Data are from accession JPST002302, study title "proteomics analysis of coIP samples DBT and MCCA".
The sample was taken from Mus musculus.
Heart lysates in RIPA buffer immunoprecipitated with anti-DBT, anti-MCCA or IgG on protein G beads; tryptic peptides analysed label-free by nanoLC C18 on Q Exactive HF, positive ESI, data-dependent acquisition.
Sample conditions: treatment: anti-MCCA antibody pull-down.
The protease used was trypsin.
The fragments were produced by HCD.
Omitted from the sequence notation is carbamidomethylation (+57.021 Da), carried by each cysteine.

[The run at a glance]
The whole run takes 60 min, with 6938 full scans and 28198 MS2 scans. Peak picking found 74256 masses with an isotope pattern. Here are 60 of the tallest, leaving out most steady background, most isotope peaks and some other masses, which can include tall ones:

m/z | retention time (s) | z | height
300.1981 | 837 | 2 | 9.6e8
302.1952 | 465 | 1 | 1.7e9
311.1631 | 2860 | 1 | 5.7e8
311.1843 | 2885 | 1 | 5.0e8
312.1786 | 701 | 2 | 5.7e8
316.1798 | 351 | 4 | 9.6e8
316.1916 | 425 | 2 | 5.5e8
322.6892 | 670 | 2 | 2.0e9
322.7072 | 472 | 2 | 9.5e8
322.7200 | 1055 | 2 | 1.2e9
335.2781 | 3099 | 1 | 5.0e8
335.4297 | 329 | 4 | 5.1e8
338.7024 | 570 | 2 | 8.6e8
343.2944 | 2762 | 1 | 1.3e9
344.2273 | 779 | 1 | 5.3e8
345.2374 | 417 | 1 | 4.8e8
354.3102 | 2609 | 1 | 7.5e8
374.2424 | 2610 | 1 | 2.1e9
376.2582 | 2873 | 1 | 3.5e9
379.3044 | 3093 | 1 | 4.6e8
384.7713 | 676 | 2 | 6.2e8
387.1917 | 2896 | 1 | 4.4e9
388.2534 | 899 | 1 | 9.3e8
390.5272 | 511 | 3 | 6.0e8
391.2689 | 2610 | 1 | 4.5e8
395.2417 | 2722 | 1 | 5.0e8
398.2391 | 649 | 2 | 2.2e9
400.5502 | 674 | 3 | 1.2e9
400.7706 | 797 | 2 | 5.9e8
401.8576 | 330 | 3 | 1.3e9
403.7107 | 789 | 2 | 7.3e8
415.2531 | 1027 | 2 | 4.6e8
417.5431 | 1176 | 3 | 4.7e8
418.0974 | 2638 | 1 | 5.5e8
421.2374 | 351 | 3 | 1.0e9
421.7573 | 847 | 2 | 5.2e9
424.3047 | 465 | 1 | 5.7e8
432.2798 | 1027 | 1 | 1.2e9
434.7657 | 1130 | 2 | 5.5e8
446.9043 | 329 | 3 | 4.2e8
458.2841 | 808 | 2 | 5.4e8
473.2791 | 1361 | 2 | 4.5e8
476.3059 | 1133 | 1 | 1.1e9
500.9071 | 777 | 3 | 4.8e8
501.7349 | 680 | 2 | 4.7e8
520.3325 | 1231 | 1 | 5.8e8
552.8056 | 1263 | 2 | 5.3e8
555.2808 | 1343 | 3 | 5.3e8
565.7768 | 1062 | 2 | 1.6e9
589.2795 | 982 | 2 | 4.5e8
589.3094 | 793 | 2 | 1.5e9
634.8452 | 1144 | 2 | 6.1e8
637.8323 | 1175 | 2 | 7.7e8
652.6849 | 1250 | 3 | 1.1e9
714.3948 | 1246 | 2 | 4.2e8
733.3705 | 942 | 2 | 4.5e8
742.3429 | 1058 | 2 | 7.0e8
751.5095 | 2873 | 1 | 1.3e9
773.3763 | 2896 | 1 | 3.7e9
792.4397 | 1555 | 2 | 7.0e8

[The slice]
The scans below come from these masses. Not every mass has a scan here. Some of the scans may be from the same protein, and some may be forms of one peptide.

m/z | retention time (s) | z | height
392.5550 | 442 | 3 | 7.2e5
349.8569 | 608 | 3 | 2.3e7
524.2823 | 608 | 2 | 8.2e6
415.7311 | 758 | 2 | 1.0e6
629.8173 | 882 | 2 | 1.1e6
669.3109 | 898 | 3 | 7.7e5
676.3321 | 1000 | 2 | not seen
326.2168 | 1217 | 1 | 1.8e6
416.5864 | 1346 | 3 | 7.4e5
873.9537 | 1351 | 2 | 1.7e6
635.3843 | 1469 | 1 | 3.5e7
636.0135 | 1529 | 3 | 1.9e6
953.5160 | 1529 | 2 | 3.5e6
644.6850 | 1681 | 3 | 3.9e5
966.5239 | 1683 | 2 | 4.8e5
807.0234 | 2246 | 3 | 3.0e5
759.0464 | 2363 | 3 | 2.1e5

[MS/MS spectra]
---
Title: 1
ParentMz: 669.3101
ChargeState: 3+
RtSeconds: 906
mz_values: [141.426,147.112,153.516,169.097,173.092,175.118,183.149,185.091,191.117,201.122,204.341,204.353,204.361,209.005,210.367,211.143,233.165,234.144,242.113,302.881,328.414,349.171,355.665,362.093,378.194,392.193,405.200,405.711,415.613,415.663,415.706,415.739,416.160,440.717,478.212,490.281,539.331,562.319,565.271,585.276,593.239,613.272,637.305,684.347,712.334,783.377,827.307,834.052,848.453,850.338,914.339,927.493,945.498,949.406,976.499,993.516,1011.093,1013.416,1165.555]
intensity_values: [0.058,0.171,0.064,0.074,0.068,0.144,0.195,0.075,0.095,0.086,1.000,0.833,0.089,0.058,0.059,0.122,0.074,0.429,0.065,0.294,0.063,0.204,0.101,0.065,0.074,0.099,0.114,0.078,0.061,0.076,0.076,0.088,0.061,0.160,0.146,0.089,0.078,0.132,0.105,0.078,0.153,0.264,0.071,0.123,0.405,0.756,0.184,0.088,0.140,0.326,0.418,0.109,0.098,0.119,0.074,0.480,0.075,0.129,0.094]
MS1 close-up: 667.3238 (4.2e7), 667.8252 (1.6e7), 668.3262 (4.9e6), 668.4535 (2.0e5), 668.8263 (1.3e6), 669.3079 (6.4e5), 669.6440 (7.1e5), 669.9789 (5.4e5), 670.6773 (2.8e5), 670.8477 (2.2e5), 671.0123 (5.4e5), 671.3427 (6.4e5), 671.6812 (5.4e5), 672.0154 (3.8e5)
Top candidate: FAQEHVAPLVSSM(ox)DEN(deam)SK
ID confidence: confident
Source protein: Short/branched chain specific acyl-CoA dehydrogenase, mitochondrial (Acadsb, Q9DBL1)
Fragment ions:
| m/z | ion |
|---|---|
| 147.112 | y1 |
| 234.144 | y2 |
| 349.171 | y3 |
| 478.212 | y4 |
| 593.239 | y5 |
| 827.307 | y7 |
| 914.339 | y8 |
| 1013.416 | y9 |
| 613.272 | b5 |
| 712.334 | b6 |
| 783.377 | b7 |
| 392.193 | b7++ |
| 440.717 | b8++ |
| 993.516 | b9 |
| 850.338 | y8-CH4SO |
| 949.406 | y9-CH4SO |
| 191.117 | a2 |
| 585.276 | a5 |
| 684.347 | a6 |
| 169.097 | AP internal |
| 183.149 | PL-CO internal |
| 211.143 | PL internal |

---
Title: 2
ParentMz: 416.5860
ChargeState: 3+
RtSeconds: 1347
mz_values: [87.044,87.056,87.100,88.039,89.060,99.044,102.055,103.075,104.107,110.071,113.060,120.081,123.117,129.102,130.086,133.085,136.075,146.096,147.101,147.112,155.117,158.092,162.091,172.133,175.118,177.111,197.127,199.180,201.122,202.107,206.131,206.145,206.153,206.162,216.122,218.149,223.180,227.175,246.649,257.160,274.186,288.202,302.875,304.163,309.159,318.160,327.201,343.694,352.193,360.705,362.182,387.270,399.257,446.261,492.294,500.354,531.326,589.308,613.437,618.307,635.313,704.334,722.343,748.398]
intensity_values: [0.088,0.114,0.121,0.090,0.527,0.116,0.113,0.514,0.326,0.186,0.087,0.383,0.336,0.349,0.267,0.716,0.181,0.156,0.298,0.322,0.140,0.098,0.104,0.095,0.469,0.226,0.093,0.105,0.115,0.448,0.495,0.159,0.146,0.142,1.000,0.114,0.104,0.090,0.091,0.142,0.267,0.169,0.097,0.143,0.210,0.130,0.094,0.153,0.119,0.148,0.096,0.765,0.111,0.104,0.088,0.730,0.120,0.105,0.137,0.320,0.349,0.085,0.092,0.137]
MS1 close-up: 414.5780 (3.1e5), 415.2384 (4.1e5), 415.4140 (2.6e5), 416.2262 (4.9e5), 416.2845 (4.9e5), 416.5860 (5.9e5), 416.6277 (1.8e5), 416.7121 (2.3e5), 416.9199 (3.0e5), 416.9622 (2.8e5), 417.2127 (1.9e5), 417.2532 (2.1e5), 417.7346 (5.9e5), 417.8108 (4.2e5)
Top candidate: (+26)-HKDIDILIVR
ID confidence: leaning
Source protein: Isocitrate dehydrogenase [NAD] subunit gamma 1, mitochondrial (Idh3g, P70404), if the peptide is right
Fragment ions:
| m/z | ion |
|---|---|
| 175.118 | y1 |
| 274.186 | y2 |
| 387.270 | y3 |
| 500.354 | y4 |
| 613.437 | y5 |
| 635.313 | b5 |
| 318.160 | b5++ |
| 748.398 | b6 |
| 158.092 | y1-NH3 |
| 257.160 | y2-NH3 |
| 88.039 | imm D |
| 110.071 | imm H |

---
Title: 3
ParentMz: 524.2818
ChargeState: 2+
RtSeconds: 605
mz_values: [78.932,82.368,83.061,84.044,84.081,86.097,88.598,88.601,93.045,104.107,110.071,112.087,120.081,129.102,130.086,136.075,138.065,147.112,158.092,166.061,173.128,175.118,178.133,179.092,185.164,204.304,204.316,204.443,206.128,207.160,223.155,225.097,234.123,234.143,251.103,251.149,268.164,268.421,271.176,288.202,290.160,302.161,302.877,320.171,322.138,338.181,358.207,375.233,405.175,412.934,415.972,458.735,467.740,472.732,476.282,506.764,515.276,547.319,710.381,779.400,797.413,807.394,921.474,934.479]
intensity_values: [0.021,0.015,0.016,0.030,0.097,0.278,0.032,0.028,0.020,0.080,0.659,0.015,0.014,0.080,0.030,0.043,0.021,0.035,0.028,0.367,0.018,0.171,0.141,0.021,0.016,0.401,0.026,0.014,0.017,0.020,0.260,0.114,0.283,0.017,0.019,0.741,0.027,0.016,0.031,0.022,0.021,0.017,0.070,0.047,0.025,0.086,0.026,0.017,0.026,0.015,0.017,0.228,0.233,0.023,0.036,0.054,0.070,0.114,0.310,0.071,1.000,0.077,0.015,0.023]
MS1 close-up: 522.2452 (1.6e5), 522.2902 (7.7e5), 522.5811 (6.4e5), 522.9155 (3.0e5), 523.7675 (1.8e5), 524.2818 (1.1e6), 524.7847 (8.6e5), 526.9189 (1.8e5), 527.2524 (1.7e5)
Top candidate: LHSYATSIR
ID confidence: confident
Source protein: Isocitrate dehydrogenase [NAD] subunit gamma 1, mitochondrial (Idh3g, P70404)
Fragment ions:
| m/z | ion |
|---|---|
| 175.118 | y1 |
| 288.202 | y2 |
| 375.233 | y3 |
| 476.282 | y4 |
| 547.319 | y5 |
| 710.381 | y6 |
| 797.413 | y7 |
| 934.479 | y8 |
| 467.740 | y8++ |
| 251.149 | b2 |
| 338.181 | b3 |
| 158.092 | y1-NH3 |
| 271.176 | y2-NH3 |
| 358.207 | y3-NH3 |
| 779.400 | y7-H2O |
| 458.735 | y8-H2O++ |
| 320.171 | b3-H2O |
| 223.155 | a2 |
| 515.276 | precursor-H2O++ |
| 225.097 | HS internal |
| 251.103 | SY internal |
| 322.138 | SYA internal |
| 86.097 | imm L/I |
| 110.071 | imm H |
| 112.087 | imm R-NH3 |
| 136.075 | imm Y |

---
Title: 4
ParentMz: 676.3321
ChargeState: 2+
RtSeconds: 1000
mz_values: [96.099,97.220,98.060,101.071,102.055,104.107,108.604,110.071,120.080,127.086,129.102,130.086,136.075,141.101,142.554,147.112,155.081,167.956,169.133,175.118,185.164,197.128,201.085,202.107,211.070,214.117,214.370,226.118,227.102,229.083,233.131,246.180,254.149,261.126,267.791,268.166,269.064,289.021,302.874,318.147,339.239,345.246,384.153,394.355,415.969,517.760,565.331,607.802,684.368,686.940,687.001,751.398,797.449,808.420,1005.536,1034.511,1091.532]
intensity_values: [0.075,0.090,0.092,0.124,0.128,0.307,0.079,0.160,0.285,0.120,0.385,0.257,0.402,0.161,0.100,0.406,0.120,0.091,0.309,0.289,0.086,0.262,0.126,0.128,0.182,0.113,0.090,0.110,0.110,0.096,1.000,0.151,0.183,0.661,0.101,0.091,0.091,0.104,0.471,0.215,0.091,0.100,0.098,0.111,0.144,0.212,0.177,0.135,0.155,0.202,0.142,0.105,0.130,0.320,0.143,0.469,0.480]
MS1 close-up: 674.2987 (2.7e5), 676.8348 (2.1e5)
Top candidate: M(ox)LGPEGGEGYVVK
ID confidence: confident
Source protein: Heterogeneous nuclear ribonucleoprotein F (Hnrnpf, Q9Z2X1)
Fragment ions:
| m/z | ion |
|---|---|
| 147.112 | y1 |
| 246.180 | y2 |
| 345.246 | y3 |
| 565.331 | y5 |
| 751.398 | y7 |
| 808.420 | y8 |
| 1034.511 | y10 |
| 517.760 | y10++ |
| 1091.532 | y11 |
| 261.126 | b2 |
| 318.147 | b3 |
| 129.102 | y1-H2O |
| 130.086 | y1-NH3 |
| 197.128 | b2-CH4SO |
| 254.149 | b3-CH4SO |
| 233.131 | a2 |
| 127.086 | GP-CO internal |
| 155.081 | GP internal |
| 227.102 | PE internal |
| 268.166 | LGP internal |
| 102.055 | imm E |
| 136.075 | imm Y |

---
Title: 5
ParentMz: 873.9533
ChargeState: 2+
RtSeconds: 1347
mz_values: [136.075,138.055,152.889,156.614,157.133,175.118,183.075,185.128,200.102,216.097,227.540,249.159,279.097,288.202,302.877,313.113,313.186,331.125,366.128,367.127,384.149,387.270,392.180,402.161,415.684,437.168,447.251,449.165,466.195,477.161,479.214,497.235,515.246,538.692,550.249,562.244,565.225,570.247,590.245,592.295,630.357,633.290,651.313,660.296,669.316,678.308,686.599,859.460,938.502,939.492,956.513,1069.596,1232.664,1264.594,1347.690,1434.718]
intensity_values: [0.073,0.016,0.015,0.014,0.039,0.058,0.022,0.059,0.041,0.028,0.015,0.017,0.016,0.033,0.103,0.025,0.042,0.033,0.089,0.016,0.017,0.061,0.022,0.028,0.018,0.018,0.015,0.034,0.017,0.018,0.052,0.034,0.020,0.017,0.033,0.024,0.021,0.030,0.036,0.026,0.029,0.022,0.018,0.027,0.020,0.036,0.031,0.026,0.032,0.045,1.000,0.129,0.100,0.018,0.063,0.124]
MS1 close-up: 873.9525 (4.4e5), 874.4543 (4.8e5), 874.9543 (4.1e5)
Top candidate: IAQSDYIPTQQDVLR
ID confidence: confident
Source protein: Guanine nucleotide-binding protein G(i) subunit alpha-2 (Gnai2, P08752)
Fragment ions:
| m/z | ion |
|---|---|
| 175.118 | y1 |
| 288.202 | y2 |
| 387.270 | y3 |
| 630.357 | y5 |
| 859.460 | y7 |
| 956.513 | y8 |
| 1069.596 | y9 |
| 1232.664 | y10 |
| 1347.690 | y11 |
| 1434.718 | y12 |
| 185.128 | b2 |
| 313.186 | b3 |
| 515.246 | b5 |
| 678.308 | b6 |
| 938.502 | y8-H2O |
| 939.492 | y8-NH3 |
| 497.235 | b5-H2O |
| 660.296 | b6-H2O |
| 157.133 | a2 |
| 200.102 | AQ internal |
| 216.097 | QS internal |
| 279.097 | DY internal |
| 313.113 | QSD-H2O internal |
| 331.125 | QSD internal |
| 366.128 | SDY internal |
| 392.180 | DYI internal |
| 402.161 | AQSD internal |
| 479.214 | SDYI internal |
| 570.247 | PTQQD internal |
| 669.316 | PTQQDV internal |
| 136.075 | imm Y |

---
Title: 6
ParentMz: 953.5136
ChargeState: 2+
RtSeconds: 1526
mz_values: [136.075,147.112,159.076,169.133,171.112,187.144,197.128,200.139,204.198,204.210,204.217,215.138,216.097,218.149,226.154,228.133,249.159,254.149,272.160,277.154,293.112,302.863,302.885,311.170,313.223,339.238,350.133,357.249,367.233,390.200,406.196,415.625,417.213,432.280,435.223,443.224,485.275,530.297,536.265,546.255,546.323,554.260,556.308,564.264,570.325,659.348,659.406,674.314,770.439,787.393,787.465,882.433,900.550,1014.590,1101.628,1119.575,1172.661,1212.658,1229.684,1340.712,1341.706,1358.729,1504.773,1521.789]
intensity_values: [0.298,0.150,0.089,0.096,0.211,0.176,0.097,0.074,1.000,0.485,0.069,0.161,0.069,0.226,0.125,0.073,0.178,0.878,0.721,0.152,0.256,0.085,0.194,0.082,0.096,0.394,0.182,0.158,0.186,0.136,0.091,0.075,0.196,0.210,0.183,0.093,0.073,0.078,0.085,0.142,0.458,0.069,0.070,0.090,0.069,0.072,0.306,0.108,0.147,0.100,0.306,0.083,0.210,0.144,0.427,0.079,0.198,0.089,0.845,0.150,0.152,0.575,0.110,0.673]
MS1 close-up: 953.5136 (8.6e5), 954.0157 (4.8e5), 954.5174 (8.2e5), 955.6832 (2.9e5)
Top candidate: IGTIYEGASNIQLNTIAK
ID confidence: confident
Source protein: Short/branched chain specific acyl-CoA dehydrogenase, mitochondrial (Acadsb, Q9DBL1)
Fragment ions:
| m/z | ion |
|---|---|
| 147.112 | y1 |
| 218.149 | y2 |
| 432.280 | y4 |
| 546.323 | y5 |
| 659.406 | y6 |
| 787.465 | y7 |
| 900.550 | y8 |
| 1014.590 | y9 |
| 1101.628 | y10 |
| 1172.661 | y11 |
| 1229.684 | y12 |
| 1358.729 | y13 |
| 1521.789 | y14 |
| 171.112 | b2 |
| 272.160 | b3 |
| 1119.575 | b11 |
| 200.139 | y2-H2O |
| 313.223 | y3-H2O |
| 770.439 | y7-NH3 |
| 1212.658 | y12-NH3 |
| 1340.712 | y13-H2O |
| 1341.706 | y13-NH3 |
| 1504.773 | y14-NH3 |
| 254.149 | b3-H2O |
| 367.233 | b4-H2O |
| 530.297 | b5-H2O |
| 787.393 | b8-H2O |
| 159.076 | GT internal |
| 187.144 | TI-CO internal |
| 197.128 | TI-H2O internal |
| 215.138 | TI internal |
| 216.097 | NT internal |
| 228.133 | NI internal |
| 249.159 | IY-CO internal |
| 277.154 | IY internal |
| 293.112 | YE internal |
| 350.133 | YEG internal |
| 406.196 | IYE internal |
| 435.223 | GTIY internal |
| 443.224 | SNIQ internal |
| 136.075 | imm Y |

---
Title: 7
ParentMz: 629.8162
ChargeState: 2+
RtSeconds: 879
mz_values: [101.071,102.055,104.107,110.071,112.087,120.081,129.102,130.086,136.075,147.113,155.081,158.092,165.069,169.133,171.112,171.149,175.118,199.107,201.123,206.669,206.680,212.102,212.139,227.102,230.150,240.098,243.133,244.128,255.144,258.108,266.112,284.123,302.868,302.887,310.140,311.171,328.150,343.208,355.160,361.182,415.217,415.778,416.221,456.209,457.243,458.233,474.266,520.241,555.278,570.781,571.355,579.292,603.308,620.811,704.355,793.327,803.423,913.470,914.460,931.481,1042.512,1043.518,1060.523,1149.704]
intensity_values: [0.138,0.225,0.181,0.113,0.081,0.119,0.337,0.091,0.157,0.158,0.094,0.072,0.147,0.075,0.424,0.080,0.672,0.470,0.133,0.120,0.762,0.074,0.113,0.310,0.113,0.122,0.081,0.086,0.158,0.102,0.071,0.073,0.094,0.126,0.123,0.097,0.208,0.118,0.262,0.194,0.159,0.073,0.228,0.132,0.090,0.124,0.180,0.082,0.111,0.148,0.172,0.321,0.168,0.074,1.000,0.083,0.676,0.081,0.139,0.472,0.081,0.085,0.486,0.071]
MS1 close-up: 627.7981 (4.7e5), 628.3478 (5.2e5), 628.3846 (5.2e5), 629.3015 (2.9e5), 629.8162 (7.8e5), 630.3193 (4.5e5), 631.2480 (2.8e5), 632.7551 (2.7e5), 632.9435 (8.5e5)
Top candidate: TPEQVTEIAN(deam)R
ID confidence: confident
Source protein: Mitochondrial import inner membrane translocase subunit TIM50 (Timm50, Q9D880)
Fragment ions:
| m/z | ion |
|---|---|
| 175.118 | y1 |
| 361.182 | y3 |
| 474.266 | y4 |
| 603.308 | y5 |
| 704.355 | y6 |
| 803.423 | y7 |
| 931.481 | y8 |
| 1060.523 | y9 |
| 579.292 | y10++ |
| 199.107 | b2 |
| 328.150 | b3 |
| 456.209 | b4 |
| 555.278 | b5 |
| 158.092 | y1-NH3 |
| 457.243 | y4-NH3 |
| 913.470 | y8-H2O |
| 914.460 | y8-NH3 |
| 1042.512 | y9-H2O |
| 570.781 | y10-NH3++ |
| 310.140 | b3-H2O |
| 171.112 | a2 |
| 620.811 | precursor-H2O++ |
| 201.123 | VT internal |
| 227.102 | PE internal |
| 240.098 | EQ-H2O internal |
| 243.133 | EI internal |
| 258.108 | EQ internal |
| 355.160 | PEQ internal |
| 415.217 | TEIA internal |
| 101.071 | imm Q |
| 102.055 | imm E |
| 112.087 | imm R-NH3 |
| 1043.518 | y9-H2O 13C |

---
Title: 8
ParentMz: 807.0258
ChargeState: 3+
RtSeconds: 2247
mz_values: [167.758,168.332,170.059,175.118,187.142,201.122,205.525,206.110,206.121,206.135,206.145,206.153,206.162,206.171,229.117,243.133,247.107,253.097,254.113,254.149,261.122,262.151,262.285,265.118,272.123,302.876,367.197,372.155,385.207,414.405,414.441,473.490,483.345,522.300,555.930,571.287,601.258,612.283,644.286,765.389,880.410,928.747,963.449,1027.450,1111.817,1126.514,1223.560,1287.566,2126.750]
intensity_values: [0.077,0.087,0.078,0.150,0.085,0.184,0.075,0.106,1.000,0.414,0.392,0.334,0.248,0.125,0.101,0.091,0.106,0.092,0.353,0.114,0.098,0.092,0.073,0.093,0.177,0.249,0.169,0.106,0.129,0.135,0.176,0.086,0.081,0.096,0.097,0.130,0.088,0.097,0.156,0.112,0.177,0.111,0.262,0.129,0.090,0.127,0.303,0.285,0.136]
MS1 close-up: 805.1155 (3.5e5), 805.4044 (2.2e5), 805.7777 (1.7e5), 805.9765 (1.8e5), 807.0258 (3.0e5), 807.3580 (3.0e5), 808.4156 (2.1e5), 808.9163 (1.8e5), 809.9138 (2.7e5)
Top candidate: (ac)-AASLWM(ox)GDLEPYM(ox)DENFISR
ID confidence: confident
Source protein: tRNA selenocysteine 1-associated protein 1 (Trnau1ap, Q80VC6)
Fragment ions:
| m/z | ion |
|---|---|
| 175.118 | y1 |
| 262.151 | y2 |
| 522.300 | y4 |
| 765.389 | y6 |
| 880.410 | y7 |
| 1027.450 | y8 |
| 1287.566 | y10 |
| 644.286 | y10++ |
| 272.123 | b3 |
| 385.207 | b4 |
| 571.287 | b5 |
| 963.449 | y8-CH4SO |
| 1126.514 | y9-CH4SO |
| 1223.560 | y10-CH4SO |
| 612.283 | y10-CH4SO++ |
| 254.113 | b3-H2O |
| 367.197 | b4-H2O |

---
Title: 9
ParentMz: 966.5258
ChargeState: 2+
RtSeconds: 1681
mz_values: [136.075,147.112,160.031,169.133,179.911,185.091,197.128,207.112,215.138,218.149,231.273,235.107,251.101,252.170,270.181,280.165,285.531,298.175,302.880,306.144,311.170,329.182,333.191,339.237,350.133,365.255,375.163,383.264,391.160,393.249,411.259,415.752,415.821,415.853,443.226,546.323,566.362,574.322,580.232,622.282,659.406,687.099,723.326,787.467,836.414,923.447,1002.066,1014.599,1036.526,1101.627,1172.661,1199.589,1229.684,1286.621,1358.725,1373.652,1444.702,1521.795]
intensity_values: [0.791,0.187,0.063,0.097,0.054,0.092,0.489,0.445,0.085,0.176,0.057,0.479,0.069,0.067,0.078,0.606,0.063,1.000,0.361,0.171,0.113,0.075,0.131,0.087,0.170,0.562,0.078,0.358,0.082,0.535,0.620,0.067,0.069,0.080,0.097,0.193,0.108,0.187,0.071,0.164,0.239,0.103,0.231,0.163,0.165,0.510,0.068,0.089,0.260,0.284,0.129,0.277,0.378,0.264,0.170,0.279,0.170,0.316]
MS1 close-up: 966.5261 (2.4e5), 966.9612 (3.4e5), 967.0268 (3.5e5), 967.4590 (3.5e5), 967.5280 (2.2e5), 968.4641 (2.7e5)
Relative to scan 6, the neutral mass is about 26.02 Da heavier. Shared peaks include scan 6's y6, y7, y9, y10, y11, y12, y13 and y14. Moved by the same mass: scan 6's b3 to 298.175.
Top candidate: (+26)-IGTIYEGASNIQLNTIAK
ID confidence: fairly confident
Source protein: Short/branched chain specific acyl-CoA dehydrogenase, mitochondrial (Acadsb, Q9DBL1)
Fragment ions:
| m/z | ion |
|---|---|
| 147.112 | y1 |
| 218.149 | y2 |
| 546.323 | y5 |
| 659.406 | y6 |
| 787.467 | y7 |
| 1014.599 | y9 |
| 1101.627 | y10 |
| 1172.661 | y11 |
| 1229.684 | y12 |
| 1358.725 | y13 |
| 1521.795 | y14 |
| 197.128 | b2 |
| 298.175 | b3 |
| 411.259 | b4 |
| 574.322 | b5 |
| 280.165 | b3-H2O |
| 393.249 | b4-H2O |
| 169.133 | a2 |
| 270.181 | a3 |
| 383.264 | a4 |
| 215.138 | TI internal |
| 311.170 | LNT-H2O internal |
| 329.182 | LNT internal |
| 350.133 | YEG internal |
| 443.226 | SNIQ internal |
| 136.075 | imm Y |

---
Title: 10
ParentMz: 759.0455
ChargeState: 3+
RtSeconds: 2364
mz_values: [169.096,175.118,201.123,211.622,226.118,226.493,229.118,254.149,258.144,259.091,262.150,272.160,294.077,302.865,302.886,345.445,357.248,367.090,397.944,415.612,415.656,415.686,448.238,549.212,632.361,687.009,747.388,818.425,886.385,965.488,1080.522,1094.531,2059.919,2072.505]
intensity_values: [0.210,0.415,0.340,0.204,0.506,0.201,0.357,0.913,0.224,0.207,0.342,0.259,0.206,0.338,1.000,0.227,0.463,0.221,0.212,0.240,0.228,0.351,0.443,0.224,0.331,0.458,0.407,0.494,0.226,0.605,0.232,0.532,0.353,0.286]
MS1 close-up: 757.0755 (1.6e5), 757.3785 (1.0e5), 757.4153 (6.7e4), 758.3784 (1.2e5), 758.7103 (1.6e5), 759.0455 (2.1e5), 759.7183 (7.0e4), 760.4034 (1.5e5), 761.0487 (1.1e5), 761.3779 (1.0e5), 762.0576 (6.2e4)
Top candidate: LTGIPAGYCFVEFADLATAEK isolated at M+2
ID confidence: fairly confident
Source protein: tRNA selenocysteine 1-associated protein 1 (Trnau1ap, Q80VC6)
Fragment ions:
| m/z | ion |
|---|---|
| 448.238 | y4 |
| 632.361 | y6 |
| 747.388 | y7 |
| 818.425 | y8 |
| 965.488 | y9 |
| 1094.531 | y10 |
| 272.160 | b3 |
| 1080.522 | b10 |
| 258.144 | y2-H2O |
| 254.149 | b3-H2O |
| 226.118 | PAG internal |
| 549.212 | PAGYC internal |

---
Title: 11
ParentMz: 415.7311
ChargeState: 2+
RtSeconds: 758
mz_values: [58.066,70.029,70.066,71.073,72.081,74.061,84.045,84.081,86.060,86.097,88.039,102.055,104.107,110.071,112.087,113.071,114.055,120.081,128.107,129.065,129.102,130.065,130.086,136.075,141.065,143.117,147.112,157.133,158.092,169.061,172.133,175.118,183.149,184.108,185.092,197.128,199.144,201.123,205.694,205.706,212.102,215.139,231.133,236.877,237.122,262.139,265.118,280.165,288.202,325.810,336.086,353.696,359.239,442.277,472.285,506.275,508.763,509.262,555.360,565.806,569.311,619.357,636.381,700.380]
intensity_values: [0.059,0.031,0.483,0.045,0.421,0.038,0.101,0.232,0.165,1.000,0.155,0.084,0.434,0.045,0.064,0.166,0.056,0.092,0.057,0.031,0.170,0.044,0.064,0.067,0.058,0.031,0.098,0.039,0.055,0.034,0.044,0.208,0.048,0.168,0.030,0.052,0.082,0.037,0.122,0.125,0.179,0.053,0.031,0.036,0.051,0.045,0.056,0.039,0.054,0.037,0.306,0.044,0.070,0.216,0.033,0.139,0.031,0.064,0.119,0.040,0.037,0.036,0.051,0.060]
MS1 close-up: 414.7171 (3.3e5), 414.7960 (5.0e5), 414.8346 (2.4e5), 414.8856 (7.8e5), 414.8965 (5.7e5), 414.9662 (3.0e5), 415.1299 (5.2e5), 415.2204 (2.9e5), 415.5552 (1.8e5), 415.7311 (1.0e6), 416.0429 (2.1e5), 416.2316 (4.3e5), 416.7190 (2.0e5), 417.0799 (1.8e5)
Top candidate: (+26)-NAIM(ox)AIR
ID confidence: leaning
Source protein: Isocitrate dehydrogenase [NAD] subunit gamma 1, mitochondrial (Idh3g, P70404) (or a close relative), if the peptide is right
Fragment ions:
| m/z | ion |
|---|---|
| 175.118 | y1 |
| 288.202 | y2 |
| 359.239 | y3 |
| 506.275 | y4 |
| 619.357 | y5 |
| 141.065 | b1 |
| 212.102 | b2 |
| 158.092 | y1-NH3 |
| 442.277 | y4-CH4SO |
| 555.360 | y5-CH4SO |
| 113.071 | a1 |
| 184.108 | a2 |
| 86.097 | imm L/I |
| 112.087 | imm R-NH3 |

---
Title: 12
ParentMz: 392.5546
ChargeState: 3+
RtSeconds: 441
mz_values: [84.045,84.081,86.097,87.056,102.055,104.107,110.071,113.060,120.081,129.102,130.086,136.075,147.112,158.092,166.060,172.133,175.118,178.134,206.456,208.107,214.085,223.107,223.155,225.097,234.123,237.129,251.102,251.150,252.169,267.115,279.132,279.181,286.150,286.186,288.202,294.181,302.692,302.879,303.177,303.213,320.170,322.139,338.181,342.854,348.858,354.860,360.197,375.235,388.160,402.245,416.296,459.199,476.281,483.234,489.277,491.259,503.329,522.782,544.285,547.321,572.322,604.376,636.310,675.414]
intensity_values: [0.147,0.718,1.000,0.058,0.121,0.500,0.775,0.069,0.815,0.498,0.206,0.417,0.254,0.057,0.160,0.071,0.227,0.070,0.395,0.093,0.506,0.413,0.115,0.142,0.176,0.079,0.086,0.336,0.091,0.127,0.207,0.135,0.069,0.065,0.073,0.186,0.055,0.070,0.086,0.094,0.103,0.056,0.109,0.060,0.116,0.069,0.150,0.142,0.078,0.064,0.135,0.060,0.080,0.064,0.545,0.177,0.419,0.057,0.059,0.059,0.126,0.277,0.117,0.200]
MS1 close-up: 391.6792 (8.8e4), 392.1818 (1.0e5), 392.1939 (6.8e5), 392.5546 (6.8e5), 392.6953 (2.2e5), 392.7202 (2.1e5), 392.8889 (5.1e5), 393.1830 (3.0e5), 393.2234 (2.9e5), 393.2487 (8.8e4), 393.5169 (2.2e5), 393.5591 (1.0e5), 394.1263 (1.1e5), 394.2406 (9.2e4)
Compared with scan 3, this peptide measures about 128.09 Da heavier. The peaks in common include that scan's b2 and b3. Shifted by that mass: scan 3's y1 to 303.213 (y2 here), y2 to 416.296 (y3 here), y3 to 503.329 (y4 here), y4 to 604.376 (y5 here), y5 to 675.414 (y6 here).
Top candidate: LHSYATSIRK
ID confidence: confident
Source protein: Isocitrate dehydrogenase [NAD] subunit gamma 1, mitochondrial (Idh3g, P70404)
Fragment ions:
| m/z | ion |
|---|---|
| 147.112 | y1 |
| 303.213 | y2 |
| 416.296 | y3 |
| 503.329 | y4 |
| 252.169 | y4++ |
| 604.376 | y5 |
| 302.692 | y5++ |
| 675.414 | y6 |
| 354.860 | y9+++ |
| 251.150 | b2 |
| 338.181 | b3 |
| 129.102 | y1-H2O |
| 130.086 | y1-NH3 |
| 286.186 | y2-NH3 |
| 294.181 | y5-NH3++ |
| 522.782 | y9-H2O++ |
| 320.170 | b3-H2O |
| 483.234 | b4-H2O |
| 223.155 | a2 |
| 322.139 | SYA internal |
| 388.160 | HSY internal |
| 459.199 | HSYA internal |
| 84.081 | imm K-NH3 |
| 86.097 | imm L/I |
| 110.071 | imm H |
| 136.075 | imm Y |

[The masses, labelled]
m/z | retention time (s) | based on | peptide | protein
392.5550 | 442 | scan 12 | LHSYATSIRK | Idh3g
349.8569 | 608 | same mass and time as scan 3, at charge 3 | LHSYATSIR | Idh3g
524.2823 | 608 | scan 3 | LHSYATSIR | Idh3g
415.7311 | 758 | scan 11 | (+26)-NAIM(ox)AIR (uncertain) | Idh3g (or a close relative), if the peptide is right
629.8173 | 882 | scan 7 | TPEQVTEIAN(deam)R | Timm50
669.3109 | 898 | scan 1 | FAQEHVAPLVSSM(ox)DEN(deam)SK | Acadsb
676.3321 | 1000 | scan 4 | M(ox)LGPEGGEGYVVK | Hnrnpf
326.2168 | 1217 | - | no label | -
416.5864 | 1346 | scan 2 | (+26)-HKDIDILIVR (uncertain) | Idh3g, if the peptide is right
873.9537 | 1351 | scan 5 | IAQSDYIPTQQDVLR | Gnai2
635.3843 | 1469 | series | likely a PEG-type polymer or detergent, in a series 44.026 Da apart in neutral mass | -
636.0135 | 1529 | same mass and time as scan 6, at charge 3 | IGTIYEGASNIQLNTIAK | Acadsb
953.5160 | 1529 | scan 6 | IGTIYEGASNIQLNTIAK | Acadsb
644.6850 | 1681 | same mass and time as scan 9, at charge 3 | (+26)-IGTIYEGASNIQLNTIAK | Acadsb
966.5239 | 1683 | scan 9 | (+26)-IGTIYEGASNIQLNTIAK | Acadsb
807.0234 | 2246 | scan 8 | (ac)-AASLWM(ox)GDLEPYM(ox)DENFISR | Trnau1ap
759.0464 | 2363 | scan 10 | LTGIPAGYCFVEFADLATAEK isolated at M+2 | Trnau1ap

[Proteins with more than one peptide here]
- Scans 1, 6 and 9: 2 peptides of Short/branched chain specific acyl-CoA dehydrogenase, mitochondrial (Acadsb, Q9DBL1). These scans cover residues 71-88 and 409-426 of its 432 residues.
- Scans 3 and 12: 2 peptides of Isocitrate dehydrogenase [NAD] subunit gamma 1, mitochondrial (Idh3g, P70404). These scans cover residues 341-350 of its 393 residues. Scans 2 and 11 may belong here too.
- Scans 8 and 10: 2 peptides of tRNA selenocysteine 1-associated protein 1 (Trnau1ap, Q80VC6). These scans cover residues 2-21 and 40-60 of its 287 residues.